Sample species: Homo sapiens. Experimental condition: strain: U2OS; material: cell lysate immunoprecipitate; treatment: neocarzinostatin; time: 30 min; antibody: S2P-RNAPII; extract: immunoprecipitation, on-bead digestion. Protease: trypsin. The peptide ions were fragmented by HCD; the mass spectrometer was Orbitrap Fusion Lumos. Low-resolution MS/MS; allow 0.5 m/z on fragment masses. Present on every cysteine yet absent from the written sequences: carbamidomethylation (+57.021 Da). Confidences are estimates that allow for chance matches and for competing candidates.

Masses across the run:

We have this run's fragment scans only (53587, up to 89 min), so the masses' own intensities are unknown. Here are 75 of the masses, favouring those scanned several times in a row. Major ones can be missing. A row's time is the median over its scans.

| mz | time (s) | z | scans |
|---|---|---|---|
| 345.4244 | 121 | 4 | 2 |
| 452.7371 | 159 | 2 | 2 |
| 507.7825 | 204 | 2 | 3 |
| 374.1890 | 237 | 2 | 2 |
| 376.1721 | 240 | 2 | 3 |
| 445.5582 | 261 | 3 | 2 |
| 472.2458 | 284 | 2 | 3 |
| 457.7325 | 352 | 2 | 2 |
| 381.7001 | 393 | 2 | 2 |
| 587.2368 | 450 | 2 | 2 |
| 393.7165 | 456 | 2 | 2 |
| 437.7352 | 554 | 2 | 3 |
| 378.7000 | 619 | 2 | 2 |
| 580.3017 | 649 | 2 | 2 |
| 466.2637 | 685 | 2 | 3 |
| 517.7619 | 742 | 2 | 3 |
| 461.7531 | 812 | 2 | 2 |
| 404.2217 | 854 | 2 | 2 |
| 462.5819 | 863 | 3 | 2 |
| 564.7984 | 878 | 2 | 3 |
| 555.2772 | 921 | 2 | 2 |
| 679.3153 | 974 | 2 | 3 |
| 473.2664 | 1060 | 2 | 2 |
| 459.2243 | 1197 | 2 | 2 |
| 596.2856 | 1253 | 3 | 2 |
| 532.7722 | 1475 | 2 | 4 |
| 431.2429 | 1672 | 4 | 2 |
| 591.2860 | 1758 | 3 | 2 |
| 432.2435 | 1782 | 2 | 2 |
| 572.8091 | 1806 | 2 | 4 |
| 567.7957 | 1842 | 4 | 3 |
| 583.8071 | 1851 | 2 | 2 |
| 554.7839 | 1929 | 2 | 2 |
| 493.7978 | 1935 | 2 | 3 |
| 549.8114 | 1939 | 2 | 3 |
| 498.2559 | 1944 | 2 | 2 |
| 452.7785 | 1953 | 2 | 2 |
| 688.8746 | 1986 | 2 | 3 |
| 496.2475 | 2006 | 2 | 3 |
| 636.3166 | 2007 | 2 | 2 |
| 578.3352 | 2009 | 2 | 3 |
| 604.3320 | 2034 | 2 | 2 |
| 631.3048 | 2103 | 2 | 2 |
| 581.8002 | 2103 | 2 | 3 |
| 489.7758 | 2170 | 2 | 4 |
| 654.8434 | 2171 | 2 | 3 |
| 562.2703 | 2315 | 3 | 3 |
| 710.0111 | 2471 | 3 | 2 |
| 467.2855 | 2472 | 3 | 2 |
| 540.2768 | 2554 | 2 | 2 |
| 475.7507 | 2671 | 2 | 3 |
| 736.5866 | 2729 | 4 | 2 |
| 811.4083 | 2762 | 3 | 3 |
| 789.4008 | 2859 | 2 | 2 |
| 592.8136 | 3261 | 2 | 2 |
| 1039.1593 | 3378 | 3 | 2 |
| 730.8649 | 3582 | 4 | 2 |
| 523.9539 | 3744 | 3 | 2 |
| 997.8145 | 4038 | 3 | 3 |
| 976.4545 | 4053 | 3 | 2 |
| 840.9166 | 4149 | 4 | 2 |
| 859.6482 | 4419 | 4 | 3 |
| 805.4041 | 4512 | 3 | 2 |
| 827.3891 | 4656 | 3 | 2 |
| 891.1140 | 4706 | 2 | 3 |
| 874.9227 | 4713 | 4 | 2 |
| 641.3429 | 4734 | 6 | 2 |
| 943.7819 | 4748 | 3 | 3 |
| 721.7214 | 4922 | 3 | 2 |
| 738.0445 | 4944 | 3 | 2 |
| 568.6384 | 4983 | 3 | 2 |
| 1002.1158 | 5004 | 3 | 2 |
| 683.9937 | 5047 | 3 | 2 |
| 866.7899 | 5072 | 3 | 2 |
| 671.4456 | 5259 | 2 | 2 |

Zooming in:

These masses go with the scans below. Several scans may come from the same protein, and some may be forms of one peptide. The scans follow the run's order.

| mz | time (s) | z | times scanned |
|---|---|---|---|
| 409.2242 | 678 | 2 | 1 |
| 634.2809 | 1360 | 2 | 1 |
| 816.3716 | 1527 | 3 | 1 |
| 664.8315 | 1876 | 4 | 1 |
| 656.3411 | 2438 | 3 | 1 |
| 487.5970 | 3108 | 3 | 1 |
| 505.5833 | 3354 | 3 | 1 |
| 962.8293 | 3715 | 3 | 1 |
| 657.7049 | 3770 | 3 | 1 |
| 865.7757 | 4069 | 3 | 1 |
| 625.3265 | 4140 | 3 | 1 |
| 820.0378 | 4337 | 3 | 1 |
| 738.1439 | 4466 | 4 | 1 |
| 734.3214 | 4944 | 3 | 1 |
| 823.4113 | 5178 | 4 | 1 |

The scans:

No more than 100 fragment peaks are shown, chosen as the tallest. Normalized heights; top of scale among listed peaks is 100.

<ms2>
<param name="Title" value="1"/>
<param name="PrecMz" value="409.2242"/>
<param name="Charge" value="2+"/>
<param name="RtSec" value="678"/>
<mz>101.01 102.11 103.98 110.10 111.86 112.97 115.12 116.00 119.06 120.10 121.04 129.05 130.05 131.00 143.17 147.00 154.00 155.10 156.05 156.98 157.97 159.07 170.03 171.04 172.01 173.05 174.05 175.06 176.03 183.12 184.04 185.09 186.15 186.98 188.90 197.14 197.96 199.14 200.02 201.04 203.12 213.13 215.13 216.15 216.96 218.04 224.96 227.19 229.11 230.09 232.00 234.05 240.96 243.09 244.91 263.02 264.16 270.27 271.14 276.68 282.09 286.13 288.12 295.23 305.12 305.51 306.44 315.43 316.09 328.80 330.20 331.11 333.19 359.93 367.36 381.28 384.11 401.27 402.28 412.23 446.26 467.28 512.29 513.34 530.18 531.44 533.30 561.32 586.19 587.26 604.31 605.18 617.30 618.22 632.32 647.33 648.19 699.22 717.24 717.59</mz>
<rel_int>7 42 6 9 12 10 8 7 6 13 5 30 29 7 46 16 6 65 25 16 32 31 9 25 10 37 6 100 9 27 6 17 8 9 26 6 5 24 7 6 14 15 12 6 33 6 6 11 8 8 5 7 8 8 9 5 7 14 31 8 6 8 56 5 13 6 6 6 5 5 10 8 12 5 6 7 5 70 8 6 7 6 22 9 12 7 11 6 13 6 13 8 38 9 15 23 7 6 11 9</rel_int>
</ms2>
Annotation: a1 at 102.11 | a2 at 173.05 | y1 at 175.06 | b2-H2O at 183.12 | b2 at 201.04 | y2 at 288.12 | y3 at 401.27 | y3 M+1 at 402.28 | b5 at 530.18 | y5 at 617.30 | y5 M+1 at 618.22
Putative peptide: EASELLR (prob. 95%)
Protein: Unconventional myosin-Ic (MYO1C, O00159) (or a close relative)

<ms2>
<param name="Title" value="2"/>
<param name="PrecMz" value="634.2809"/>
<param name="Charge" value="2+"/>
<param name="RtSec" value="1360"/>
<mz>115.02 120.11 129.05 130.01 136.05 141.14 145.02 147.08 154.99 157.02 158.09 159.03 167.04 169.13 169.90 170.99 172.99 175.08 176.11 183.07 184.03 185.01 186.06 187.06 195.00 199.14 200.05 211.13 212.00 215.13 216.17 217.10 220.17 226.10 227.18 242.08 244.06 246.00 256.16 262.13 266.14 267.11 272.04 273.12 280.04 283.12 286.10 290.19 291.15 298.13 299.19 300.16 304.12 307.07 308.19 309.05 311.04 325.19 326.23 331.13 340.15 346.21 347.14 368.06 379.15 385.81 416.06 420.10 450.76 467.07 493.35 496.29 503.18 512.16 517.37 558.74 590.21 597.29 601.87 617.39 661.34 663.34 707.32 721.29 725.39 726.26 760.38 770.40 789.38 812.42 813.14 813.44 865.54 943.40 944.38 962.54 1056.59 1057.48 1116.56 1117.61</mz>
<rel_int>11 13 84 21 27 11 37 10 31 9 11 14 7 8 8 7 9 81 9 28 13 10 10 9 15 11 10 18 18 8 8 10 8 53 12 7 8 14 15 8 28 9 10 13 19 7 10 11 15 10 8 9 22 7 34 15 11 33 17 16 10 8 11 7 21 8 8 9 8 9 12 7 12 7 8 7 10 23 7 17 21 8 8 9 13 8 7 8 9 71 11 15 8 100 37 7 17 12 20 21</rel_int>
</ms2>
Annotation: imm F at 120.11 | y1-NH3 at 158.09 | y1 at 175.08 | b2-NH3 at 195.00 | b2 at 212.00 | y2-NH3 at 273.12 | y2 at 290.19 | b3-H2O at 307.07 | b3-NH3 at 308.19 | b3 at 325.19 | y4 at 597.29 | y5-H2O at 707.32 | y5 at 725.39 | y6 at 812.42 | y7 at 943.40 | y7 M+1 at 944.38 | y8 at 1056.59 | y8 M+1 at 1057.48
Putative peptide: NPIMSQCFDR (prob. 99%)
Protein: Unconventional myosin-Ic (MYO1C, O00159)

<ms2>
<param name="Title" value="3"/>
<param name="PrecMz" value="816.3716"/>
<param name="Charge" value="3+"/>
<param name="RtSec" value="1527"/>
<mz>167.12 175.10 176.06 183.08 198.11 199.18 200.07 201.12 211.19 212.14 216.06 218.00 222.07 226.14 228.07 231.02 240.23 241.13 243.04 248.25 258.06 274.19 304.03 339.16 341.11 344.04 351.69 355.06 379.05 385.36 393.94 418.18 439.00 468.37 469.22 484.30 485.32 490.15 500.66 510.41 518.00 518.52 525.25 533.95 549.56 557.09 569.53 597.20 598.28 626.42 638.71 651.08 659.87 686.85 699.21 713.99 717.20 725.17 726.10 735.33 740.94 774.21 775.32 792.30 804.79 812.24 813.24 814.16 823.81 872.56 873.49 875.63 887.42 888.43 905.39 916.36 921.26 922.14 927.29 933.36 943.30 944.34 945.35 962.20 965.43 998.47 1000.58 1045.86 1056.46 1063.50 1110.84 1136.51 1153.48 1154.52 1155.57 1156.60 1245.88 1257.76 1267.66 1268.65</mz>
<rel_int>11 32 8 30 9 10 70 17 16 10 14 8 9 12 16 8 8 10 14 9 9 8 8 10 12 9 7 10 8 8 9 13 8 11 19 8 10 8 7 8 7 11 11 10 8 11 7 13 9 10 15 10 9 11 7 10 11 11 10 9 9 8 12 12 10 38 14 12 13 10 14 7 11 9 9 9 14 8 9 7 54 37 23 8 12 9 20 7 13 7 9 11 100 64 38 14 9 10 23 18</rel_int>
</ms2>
Annotation: y1 at 175.10 | a2 at 200.07 | b2 at 228.07 | b3-NH3 at 339.16 | b4 at 485.32 | y4 at 597.20 | b6-H2O at 699.21 | y5 at 725.17 | y6 at 812.24 | y6 M+1 at 813.24 | y7 at 943.30 | y7 M+1 at 944.34 | y17^2+ at 1045.86 | y8 at 1056.46 | b19^2+ or y9-NH3 at 1136.51 | y9 at 1153.48 | y9 M+1 at 1154.52 | y10 at 1267.66 | y10 M+1 at 1268.65
Putative peptide: NLKETMCSSKNPIMSQCFDR isolated at M+1 (prob. 99%)
Protein: Unconventional myosin-Ic (MYO1C, O00159)

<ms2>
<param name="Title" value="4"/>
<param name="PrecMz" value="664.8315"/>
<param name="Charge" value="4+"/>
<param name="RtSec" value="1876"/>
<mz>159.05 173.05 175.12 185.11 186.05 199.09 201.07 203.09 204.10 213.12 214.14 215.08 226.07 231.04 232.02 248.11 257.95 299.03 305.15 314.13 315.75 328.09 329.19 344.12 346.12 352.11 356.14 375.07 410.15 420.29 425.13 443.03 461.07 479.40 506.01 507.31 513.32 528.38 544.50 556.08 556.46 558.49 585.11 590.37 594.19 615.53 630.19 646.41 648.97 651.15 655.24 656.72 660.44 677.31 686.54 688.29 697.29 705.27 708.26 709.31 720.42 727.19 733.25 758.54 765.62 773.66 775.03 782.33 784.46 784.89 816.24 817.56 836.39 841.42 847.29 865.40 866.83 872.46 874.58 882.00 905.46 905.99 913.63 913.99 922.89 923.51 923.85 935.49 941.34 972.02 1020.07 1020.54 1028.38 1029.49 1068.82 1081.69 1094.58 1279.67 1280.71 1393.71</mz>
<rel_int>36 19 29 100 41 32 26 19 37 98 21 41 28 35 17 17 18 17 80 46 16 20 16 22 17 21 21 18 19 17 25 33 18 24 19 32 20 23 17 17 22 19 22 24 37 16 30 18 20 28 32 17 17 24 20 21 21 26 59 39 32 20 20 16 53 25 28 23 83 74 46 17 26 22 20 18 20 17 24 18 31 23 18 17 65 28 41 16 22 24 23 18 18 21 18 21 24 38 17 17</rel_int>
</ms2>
Annotation: b2 at 159.05 | y2 at 204.10 | y3 at 305.15 | y4 at 420.29 | y5 at 507.31 | y6 at 594.19 | parent-H2O^4+ at 660.44 | y13^2+ or b7-NH3 at 697.29 | y7 at 708.26 | y14^2+ at 765.62 | b22^3+ at 784.89 | y15^2+ at 816.24 | y8 at 836.39 | y16^2+ at 865.40 | y17^2+ at 922.89 | y9 at 935.49 | y18^2+ at 972.02 | y12 at 1279.67 | y12 M+1 at 1280.71
Putative peptide: SAPDTELVNVTHLNTEVKNSSDTGK (prob. 99%)
Protein: Cyclin-dependent kinase 12 (CDK12, Q9NYV4)

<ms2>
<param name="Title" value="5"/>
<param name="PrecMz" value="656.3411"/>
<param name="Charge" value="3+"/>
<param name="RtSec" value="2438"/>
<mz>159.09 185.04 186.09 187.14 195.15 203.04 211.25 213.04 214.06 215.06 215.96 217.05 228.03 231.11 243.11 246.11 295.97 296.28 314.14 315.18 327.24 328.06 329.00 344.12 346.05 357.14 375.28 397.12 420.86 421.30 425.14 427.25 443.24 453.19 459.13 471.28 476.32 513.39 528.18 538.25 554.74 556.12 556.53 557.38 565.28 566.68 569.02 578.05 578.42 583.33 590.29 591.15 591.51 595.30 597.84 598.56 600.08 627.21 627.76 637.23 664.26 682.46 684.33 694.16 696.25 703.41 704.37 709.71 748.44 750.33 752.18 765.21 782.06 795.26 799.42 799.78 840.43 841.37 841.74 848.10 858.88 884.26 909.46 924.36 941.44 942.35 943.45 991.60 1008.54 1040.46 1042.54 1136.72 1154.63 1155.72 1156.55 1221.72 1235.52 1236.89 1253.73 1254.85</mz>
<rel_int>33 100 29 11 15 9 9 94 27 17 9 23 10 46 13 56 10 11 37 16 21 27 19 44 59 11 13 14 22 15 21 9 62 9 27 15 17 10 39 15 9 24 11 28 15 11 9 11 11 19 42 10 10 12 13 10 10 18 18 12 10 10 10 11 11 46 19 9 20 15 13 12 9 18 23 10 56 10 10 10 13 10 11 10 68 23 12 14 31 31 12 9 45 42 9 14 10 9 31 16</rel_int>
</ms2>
Compared with scan 4, the neutral mass is about 689.30 Da lighter. Shared peaks include that scan's b2. Moved by the same mass, divided by the ion's charge: scan 4's y9 to 246.11 (y2 here), y12 to 590.29 (y5 here), y14^2+ to 420.86 (y7^2+ here), y15^2+ to 471.28 (y8^2+ here), y17^2+ to 578.05 (y10^2+ here).
Annotation: b2 at 159.09 | y2 at 246.11 | y3 at 375.28 | y7^2+ at 420.86 | y8^2+ at 471.28 | y4 at 476.32 | y10^2+ at 578.05 | y5 at 590.29 | y5 M+1 at 591.15 | y12^2+ at 684.33 | b7-H2O at 696.25 | y6 at 703.41 | y6 M+1 at 704.37 | y13^2+ at 748.44 | y14^2+ at 799.42 | y7 at 840.43 | y7 M+1 at 841.37 | b9-H2O at 909.46 | y8 at 941.44 | y8 M+1 at 942.35 | y9 at 1040.46 | y10 at 1154.63 | y11 at 1253.73 | y11 M+1 at 1254.85
Putative peptide: SAPDTELVNVTHLNTEVK (prob. 99%)
Protein: Cyclin-dependent kinase 12 (CDK12, Q9NYV4)

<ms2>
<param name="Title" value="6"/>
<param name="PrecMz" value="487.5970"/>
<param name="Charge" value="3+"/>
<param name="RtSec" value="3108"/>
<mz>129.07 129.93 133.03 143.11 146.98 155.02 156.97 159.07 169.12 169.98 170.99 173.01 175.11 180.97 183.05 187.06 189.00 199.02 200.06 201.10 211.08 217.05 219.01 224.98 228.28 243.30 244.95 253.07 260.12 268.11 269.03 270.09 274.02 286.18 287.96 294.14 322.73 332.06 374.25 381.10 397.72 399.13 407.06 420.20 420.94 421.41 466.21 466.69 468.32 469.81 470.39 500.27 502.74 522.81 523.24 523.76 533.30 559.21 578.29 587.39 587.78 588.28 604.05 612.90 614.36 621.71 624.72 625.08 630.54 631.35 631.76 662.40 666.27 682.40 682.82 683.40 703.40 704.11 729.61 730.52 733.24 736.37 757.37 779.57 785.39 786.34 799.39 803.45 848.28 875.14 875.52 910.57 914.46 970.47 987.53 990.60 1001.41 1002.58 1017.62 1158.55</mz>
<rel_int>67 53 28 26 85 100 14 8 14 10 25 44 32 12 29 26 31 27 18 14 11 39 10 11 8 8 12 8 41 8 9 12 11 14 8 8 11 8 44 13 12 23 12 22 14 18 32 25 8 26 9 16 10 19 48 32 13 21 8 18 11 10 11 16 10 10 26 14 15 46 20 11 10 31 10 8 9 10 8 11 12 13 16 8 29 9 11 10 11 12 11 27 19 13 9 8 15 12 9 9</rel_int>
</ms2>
Annotation: y1-H2O at 129.07 | y1 at 146.98 | a2 at 173.01 | b2-H2O at 183.05 | y2-NH3 at 243.30 | y2 or a3 at 260.12 | b3-H2O at 270.09 | b4-H2O at 399.13 | y3 at 420.20 | y7^2+ at 466.21 | y8^2+ at 523.24 | y4 at 533.30 | y9^2+ at 587.39 | y10^2+ at 631.35 | y5 at 662.40 | b7 at 799.39
Putative peptide: EASELLRELCIK (prob. 99%)
Protein: Unconventional myosin-Ic (MYO1C, O00159)

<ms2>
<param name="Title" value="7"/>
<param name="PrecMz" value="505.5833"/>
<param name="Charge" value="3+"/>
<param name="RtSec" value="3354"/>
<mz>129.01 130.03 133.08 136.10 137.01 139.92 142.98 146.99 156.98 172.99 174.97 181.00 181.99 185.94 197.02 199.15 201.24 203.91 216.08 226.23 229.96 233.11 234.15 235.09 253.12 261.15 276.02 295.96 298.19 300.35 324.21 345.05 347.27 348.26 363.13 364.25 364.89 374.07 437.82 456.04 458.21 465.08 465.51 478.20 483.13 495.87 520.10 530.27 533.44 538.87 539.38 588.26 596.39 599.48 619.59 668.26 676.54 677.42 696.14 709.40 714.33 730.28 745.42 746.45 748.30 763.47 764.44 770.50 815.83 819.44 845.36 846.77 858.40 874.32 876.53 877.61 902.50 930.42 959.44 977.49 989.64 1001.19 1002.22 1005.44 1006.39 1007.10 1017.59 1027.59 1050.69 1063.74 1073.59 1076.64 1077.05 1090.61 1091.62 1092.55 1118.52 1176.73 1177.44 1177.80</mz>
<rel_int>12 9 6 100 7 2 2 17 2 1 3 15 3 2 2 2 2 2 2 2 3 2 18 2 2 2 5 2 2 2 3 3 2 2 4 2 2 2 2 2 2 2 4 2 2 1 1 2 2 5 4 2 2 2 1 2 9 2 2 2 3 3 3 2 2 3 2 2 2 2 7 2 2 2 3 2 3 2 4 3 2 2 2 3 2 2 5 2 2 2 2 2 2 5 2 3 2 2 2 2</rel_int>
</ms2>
Annotation: y1-H2O at 129.01 | imm Y at 136.10 | y1 at 146.99 | y2 at 234.15 | b2 at 324.21 | y3 at 347.27 | y4 at 478.20 | y9^2+ at 538.87 | y11^2+ at 676.54 | y6-H2O at 745.42 | y6 at 763.47 | y6 M+1 at 764.44 | y7 at 876.53 | y7 M+1 at 877.61 | y8 at 989.64 | y9 at 1076.64
Putative peptide: YCDSILREMLSK (prob. 99%)
Protein: Bromodomain-containing protein 3 (BRD3, Q15059)

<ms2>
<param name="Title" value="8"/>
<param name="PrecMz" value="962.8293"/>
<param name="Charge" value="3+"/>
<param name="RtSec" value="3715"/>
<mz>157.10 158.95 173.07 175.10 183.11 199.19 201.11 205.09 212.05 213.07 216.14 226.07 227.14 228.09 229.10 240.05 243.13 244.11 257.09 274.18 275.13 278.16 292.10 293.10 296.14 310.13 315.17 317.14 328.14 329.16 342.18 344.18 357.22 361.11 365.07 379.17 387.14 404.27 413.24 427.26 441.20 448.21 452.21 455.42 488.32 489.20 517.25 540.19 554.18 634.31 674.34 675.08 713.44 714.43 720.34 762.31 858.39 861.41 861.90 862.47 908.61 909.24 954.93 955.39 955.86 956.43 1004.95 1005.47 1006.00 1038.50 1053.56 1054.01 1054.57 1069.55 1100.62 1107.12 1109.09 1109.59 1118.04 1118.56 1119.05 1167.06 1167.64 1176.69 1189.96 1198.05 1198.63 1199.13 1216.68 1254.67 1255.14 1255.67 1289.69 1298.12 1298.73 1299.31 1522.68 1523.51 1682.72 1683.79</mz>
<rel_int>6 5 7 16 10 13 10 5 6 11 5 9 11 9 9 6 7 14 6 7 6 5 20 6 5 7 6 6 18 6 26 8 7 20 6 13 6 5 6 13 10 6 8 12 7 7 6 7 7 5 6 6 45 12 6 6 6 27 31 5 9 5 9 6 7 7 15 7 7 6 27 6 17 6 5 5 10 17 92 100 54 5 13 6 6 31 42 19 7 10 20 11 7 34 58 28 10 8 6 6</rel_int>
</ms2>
Annotation: y1-H2O at 157.10 | y1 at 175.10 | y4^2+ at 244.11 | b2 at 292.10 | y7^2+ at 357.22 | b3-H2O at 361.11 | b3 at 379.17 | y3 at 387.14 | y7 at 713.44 | y7 M+1 at 714.43 | y14^2+ at 762.31 | y16^2+ at 861.90 | b15-H2O^2+ or y24^3+ at 908.61 | y17^2+ at 954.93 | y18^2+ at 1004.95 | y10 at 1053.56 | y19^2+ at 1069.55 | y20-H2O^2+ at 1109.09 | y20^2+ at 1118.56 | y21^2+ at 1198.05 | y22^2+ at 1255.14 | y23^2+ at 1298.12
Putative peptide: YKSLCPETWPTWAGRPQDGVAVLVR (prob. 99%)
Protein: Unconventional myosin-Ic (MYO1C, O00159)

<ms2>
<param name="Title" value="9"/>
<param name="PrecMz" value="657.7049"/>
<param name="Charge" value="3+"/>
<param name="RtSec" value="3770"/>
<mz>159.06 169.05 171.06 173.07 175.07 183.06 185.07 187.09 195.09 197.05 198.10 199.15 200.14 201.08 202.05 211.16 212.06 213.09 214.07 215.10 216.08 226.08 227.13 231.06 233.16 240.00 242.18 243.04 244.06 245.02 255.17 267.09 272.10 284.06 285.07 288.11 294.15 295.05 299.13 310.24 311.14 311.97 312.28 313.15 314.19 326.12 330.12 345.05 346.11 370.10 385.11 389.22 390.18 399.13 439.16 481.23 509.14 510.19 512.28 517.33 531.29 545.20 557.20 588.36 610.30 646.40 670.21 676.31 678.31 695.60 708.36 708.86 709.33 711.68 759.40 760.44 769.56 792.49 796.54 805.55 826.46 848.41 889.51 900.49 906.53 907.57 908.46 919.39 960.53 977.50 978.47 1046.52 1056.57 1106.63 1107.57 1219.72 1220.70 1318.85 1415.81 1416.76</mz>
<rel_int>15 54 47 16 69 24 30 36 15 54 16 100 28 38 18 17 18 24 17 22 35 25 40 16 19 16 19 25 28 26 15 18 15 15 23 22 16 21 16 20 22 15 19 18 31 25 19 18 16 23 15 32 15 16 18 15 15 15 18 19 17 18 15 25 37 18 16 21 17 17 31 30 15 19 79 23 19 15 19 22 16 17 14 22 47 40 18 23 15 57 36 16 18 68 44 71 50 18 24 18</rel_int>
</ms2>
Annotation: y1 at 175.07 | y3^2+ at 195.09 | a2 at 199.15 | b2 at 227.13 | y2 at 288.11 | y3 at 389.22 | y4 at 517.33 | y5 at 588.36 | y11^2+ at 610.30 | y13^2+ at 708.36 | y7 at 759.40 | y7 M+1 at 760.44 | b8-NH3 at 848.41 | y8 at 906.53 | y9-NH3 at 960.53 | y9 at 977.50 | y9 M+1 at 978.47 | y10 at 1106.63 | y10 M+1 at 1107.57 | y11 at 1219.72 | y11 M+1 at 1220.70 | y12 at 1318.85 | y13 at 1415.81 | y13 M+1 at 1416.76
Putative peptide: LLQSNPVLEAFGNAKTLR (prob. 95%); alternatively LLQSNPVLEAFGNAKTIR (prob. 5%)
Protein: Unconventional myosin-Ic (MYO1C, O00159) (or a close relative)

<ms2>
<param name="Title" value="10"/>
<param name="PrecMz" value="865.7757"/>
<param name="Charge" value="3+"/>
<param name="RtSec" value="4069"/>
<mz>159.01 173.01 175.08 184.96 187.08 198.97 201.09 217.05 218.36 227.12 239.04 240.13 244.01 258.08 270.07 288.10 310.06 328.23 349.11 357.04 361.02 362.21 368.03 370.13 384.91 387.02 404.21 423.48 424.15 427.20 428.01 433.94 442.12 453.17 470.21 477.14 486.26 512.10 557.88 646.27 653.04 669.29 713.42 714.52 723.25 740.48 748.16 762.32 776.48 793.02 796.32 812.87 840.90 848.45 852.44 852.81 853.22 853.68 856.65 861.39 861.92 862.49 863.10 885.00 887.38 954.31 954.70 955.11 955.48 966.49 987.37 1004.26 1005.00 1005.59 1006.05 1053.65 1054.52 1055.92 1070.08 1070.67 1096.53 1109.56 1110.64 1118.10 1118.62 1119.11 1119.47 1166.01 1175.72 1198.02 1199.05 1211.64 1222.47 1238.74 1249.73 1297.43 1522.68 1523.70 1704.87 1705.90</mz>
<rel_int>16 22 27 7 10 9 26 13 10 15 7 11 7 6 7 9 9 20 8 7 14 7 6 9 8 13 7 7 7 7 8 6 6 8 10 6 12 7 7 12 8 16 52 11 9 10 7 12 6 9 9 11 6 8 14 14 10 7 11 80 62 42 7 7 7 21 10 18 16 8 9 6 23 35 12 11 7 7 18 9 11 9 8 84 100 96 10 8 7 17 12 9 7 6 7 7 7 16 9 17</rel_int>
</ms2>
Relative to scan 8, this peptide measures about 291.16 Da lighter. Shared peaks include that scan's y1, y7, y10, y14^2+, y17^2+, y18^2+, y20^2+ and y21^2+.
Annotation: imm W at 159.01 | a2 at 173.01 | y1 at 175.08 | b2 at 201.09 | b3 at 361.02 | y3-NH3 at 370.13 | y11^3+ at 404.21 | y4 at 486.26 | y13^2+ at 669.29 | y7 at 713.42 | y7 M+1 at 714.52 | y14^2+ at 762.32 | y15^2+ at 812.87 | y16-H2O^2+ at 852.44 | y16^2+ at 861.39 | y17^2+ at 954.70 | y18^2+ at 1005.00 | y10 at 1053.65 | b19^2+ at 1055.92 | y20^2+ at 1118.10 | y21^2+ at 1198.02 | y12-NH3 at 1249.73 | y14 at 1523.70 | y16-NH3 at 1704.87
Putative peptide: SLCPETWPTWAGRPQDGVAVLVR (prob. 99%)
Protein: Unconventional myosin-Ic (MYO1C, O00159)

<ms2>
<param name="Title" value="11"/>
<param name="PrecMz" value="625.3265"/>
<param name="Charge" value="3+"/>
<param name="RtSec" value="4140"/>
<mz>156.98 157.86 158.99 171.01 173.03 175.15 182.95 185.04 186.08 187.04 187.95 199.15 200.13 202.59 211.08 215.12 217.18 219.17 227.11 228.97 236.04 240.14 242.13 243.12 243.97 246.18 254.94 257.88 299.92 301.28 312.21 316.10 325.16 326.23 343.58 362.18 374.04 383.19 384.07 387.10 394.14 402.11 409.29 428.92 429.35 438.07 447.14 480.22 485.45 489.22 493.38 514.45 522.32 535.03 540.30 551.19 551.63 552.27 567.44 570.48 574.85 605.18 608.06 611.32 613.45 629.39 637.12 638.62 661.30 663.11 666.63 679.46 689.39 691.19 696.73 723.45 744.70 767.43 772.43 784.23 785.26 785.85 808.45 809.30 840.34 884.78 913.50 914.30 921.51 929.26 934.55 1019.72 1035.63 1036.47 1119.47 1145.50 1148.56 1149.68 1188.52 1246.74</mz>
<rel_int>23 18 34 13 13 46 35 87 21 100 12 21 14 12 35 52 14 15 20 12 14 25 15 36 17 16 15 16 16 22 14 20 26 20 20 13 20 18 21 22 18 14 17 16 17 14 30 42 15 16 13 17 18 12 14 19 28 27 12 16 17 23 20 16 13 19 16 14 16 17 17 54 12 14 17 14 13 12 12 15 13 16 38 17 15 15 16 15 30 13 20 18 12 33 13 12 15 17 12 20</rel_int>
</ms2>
Annotation: a2 at 158.99 | y1 at 175.15 | b2 at 187.04 | b4^2+ at 215.12 | y2 at 246.18 | b3 at 316.10 | y3 at 409.29 | b4 at 429.35 | y4 at 480.22 | y5 at 551.19 | y10^2+ at 574.85 | b6-H2O at 611.32 | b6 at 629.39 | y6 at 679.46 | y13^2+ at 723.45 | y7 at 808.45 | y7 M+1 at 809.30 | y8 at 921.51 | y9 at 1035.63 | y10 at 1148.56
Putative peptide: GEELLSPLNLEQAAYAR (prob. 99%)
Protein: Unconventional myosin-Ic (MYO1C, O00159)

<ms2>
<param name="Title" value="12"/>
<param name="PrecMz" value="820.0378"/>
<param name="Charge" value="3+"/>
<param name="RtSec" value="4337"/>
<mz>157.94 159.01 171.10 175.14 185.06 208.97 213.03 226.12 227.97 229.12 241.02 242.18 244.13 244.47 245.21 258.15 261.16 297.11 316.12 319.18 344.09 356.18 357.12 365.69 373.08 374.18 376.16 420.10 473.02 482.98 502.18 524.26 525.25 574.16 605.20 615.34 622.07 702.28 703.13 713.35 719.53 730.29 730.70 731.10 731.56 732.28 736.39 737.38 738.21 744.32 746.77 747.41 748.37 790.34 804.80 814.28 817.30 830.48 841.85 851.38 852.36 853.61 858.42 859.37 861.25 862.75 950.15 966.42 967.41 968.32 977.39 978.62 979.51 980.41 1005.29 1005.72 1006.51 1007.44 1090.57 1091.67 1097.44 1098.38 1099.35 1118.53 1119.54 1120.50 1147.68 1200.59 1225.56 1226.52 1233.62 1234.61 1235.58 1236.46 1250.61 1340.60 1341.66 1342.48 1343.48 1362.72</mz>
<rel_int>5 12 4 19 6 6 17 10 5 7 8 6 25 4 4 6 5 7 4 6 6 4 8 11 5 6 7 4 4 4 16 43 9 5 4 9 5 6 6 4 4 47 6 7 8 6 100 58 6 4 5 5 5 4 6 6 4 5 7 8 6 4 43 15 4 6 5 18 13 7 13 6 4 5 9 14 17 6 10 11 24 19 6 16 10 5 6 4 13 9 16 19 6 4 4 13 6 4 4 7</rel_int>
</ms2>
Annotation: imm W at 159.01 | y1 at 175.14 | b2 at 258.15 | b3-NH3 at 356.18 | b6^2+ at 365.69 | b4 at 502.18 | y3 at 524.26 | y3 M+1 at 525.25 | b5 at 615.34 | b6-NH3 at 713.35 | b6 at 730.29 | y5 at 736.39 | y5 M+1 at 737.38 | y6 at 851.38 | b7 at 858.42 | b7 M+1 at 859.37 | y7 at 966.42 | y7 M+1 at 967.41 | y8 at 1097.44 | y8 M+1 at 1098.38 | b9 at 1118.53 | b9 M+1 at 1119.54 | y9 at 1225.56 | y9 M+1 at 1226.52 | b10 at 1233.62 | y10 at 1340.60 | y10 M+1 at 1341.66
Putative peptide: TRDELDQFLDKMDDPDYWR (prob. 99%)
Protein: Ribosome biogenesis protein BOP1 (BOP1, Q14137)

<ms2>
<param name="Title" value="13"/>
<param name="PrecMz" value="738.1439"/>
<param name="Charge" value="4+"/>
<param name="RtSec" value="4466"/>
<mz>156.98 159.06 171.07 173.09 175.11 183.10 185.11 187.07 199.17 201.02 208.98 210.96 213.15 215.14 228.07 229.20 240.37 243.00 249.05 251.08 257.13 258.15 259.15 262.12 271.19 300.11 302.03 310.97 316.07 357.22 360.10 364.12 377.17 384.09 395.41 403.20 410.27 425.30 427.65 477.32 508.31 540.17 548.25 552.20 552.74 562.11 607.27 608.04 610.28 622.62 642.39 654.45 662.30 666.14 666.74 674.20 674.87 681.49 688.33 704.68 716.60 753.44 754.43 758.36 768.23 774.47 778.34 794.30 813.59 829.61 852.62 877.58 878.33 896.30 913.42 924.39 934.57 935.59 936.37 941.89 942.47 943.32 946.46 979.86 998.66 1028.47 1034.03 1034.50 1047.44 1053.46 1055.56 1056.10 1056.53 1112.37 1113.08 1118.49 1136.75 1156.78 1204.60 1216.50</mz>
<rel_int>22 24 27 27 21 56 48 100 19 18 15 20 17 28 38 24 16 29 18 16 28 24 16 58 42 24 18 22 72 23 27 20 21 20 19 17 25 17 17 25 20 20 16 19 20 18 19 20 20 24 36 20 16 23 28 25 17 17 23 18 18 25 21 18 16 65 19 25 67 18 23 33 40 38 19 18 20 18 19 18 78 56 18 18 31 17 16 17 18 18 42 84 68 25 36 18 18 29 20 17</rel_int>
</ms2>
Annotation: a2 at 159.06 | y1 at 175.11 | b2 at 187.07 | y2 at 262.12 | b3 at 316.07 | y3 at 425.30 | y21^3+ at 774.47 | y7 at 794.30 | y15^2+ at 813.59 | y16^2+ at 877.58 | y17^2+ at 942.47 | y18^2+ at 998.66 | y19^2+ at 1055.56 | y20^2+ at 1112.37
Putative peptide: GEELLSPLNLEQAAYARDALAKAVYSR isolated at M+1 (prob. 99%)
Protein: Unconventional myosin-Ic (MYO1C, O00159)

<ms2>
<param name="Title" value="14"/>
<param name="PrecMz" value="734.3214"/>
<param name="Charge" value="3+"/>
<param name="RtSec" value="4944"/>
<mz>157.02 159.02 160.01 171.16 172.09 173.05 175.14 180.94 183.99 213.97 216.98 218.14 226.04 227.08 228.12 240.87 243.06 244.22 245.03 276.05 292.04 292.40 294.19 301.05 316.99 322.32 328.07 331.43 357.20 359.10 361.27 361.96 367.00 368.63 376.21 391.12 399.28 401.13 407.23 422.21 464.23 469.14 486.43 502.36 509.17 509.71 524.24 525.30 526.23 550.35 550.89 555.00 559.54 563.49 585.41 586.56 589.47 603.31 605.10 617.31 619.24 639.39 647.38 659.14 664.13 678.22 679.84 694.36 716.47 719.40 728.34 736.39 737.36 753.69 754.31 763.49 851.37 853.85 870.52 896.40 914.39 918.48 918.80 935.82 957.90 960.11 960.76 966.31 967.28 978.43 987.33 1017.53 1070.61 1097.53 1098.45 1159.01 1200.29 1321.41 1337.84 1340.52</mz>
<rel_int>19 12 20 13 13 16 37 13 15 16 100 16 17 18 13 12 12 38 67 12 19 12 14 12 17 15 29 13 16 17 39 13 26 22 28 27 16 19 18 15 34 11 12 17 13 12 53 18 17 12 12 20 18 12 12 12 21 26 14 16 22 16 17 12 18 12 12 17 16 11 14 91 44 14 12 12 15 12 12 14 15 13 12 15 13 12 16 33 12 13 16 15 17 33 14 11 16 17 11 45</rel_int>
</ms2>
Against scan 12, this peptide measures about 257.15 Da lighter. Recurring here: that scan's y1, y3, y5, y6, y7, y8 and y10. Moved by the same mass: that scan's b4 to 245.03 (b2 here).
Annotation: imm W at 159.02 | y1 at 175.14 | a2 at 216.98 | b2-H2O at 227.08 | b2 at 245.03 | y2 at 361.27 | y3 at 524.24 | y3 M+1 at 525.30 | y4 at 639.39 | parent-H2O^3+ at 728.34 | y5 at 736.39 | y5 M+1 at 737.36 | y6 at 851.37 | y7 at 966.31 | y7 M+1 at 967.28 | y8 at 1097.53 | y8 M+1 at 1098.45 | y10 at 1340.52
Putative peptide: DELDQFLDKMDDPDYWR (prob. 99%)
Protein: Ribosome biogenesis protein BOP1 (BOP1, Q14137)

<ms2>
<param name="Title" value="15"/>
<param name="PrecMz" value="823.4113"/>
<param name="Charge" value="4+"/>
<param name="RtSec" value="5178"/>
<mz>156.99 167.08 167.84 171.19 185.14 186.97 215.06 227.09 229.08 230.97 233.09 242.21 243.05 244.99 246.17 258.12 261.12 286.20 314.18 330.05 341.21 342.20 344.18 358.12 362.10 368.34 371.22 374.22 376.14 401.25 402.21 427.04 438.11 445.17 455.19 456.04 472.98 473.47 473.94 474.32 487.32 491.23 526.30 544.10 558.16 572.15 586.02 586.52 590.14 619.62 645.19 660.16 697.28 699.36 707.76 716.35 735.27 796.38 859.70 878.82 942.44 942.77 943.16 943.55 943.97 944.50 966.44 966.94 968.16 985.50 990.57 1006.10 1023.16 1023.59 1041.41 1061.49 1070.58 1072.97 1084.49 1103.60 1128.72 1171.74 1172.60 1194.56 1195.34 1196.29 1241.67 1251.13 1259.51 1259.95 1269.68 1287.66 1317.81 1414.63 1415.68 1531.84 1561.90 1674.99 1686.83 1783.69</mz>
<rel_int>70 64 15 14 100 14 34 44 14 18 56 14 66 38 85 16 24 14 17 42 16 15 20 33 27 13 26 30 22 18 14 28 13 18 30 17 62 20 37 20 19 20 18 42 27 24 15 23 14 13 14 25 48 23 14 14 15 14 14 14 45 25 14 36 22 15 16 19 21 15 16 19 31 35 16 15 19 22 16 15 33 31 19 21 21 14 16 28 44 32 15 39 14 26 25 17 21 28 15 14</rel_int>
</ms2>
Annotation: y2-NH3 at 229.08 | a2 at 233.09 | b2-H2O at 243.05 | y2 at 246.17 | b2 at 261.12 | y3-NH3 at 344.18 | b3-H2O at 358.12 | b3 at 376.14 | y4 at 474.32 | b4 at 491.23 | b5-H2O at 572.15 | y10^2+ at 586.52 | b5 at 590.14 | y6-NH3 at 699.36 | y6 at 716.35 | y8 at 942.44 | y16^2+ at 966.44 | y17^2+ at 1023.16 | y9 at 1070.58 | y18^2+ at 1072.97 | y10 at 1171.74 | y10 M+1 at 1172.60 | y20^2+ at 1194.56 | y21^2+ at 1259.51 | y11-NH3 at 1269.68 | y12 at 1414.63 | y12 M+1 at 1415.68 | y13 at 1561.90 | y14 at 1674.99
Putative peptide: EMDDVAIEDEVLEQLFKDTKPELEIDVK (prob. 99%)
Protein: Nibrin (NBN, O60934)

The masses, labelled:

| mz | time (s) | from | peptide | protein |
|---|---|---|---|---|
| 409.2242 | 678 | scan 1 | EASELLR | MYO1C (or a close relative) |
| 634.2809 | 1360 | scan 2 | NPIMSQCFDR | MYO1C |
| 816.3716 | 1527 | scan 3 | NLKETMCSSKNPIMSQCFDR isolated at M+1 | MYO1C |
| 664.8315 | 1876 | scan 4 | SAPDTELVNVTHLNTEVKNSSDTGK | CDK12 |
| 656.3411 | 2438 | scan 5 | SAPDTELVNVTHLNTEVK | CDK12 |
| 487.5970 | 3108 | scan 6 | EASELLRELCIK | MYO1C |
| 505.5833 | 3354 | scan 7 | YCDSILREMLSK | BRD3 |
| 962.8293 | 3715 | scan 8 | YKSLCPETWPTWAGRPQDGVAVLVR | MYO1C |
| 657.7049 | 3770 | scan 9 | LLQSNPVLEAFGNAKTLR | MYO1C (or a close relative) |
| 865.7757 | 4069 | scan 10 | SLCPETWPTWAGRPQDGVAVLVR | MYO1C |
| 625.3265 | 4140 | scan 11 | GEELLSPLNLEQAAYAR | MYO1C |
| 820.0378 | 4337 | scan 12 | TRDELDQFLDKMDDPDYWR | BOP1 |
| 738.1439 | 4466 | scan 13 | GEELLSPLNLEQAAYARDALAKAVYSR isolated at M+1 | MYO1C |
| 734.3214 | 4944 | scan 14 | DELDQFLDKMDDPDYWR | BOP1 |
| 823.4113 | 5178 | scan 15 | EMDDVAIEDEVLEQLFKDTKPELEIDVK | NBN |

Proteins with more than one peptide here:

- Scans 1, 2, 3, 6, 8, 9, 10, 11 and 13: 9 peptides of Unconventional myosin-Ic (MYO1C, O00159). These scans cover residues 174-191, 362-388, 569-588, 675-699 and 842-853 of its 1063 residues. 2 of the peptides could also come from a close relative.
- Scans 4 and 5: 2 peptides of Cyclin-dependent kinase 12 (CDK12, Q9NYV4). These scans cover residues 456-480 of its 1490 residues.
- Scans 12 and 14: 2 peptides of Ribosome biogenesis protein BOP1 (BOP1, Q14137). These scans cover residues 165-183 of its 746 residues.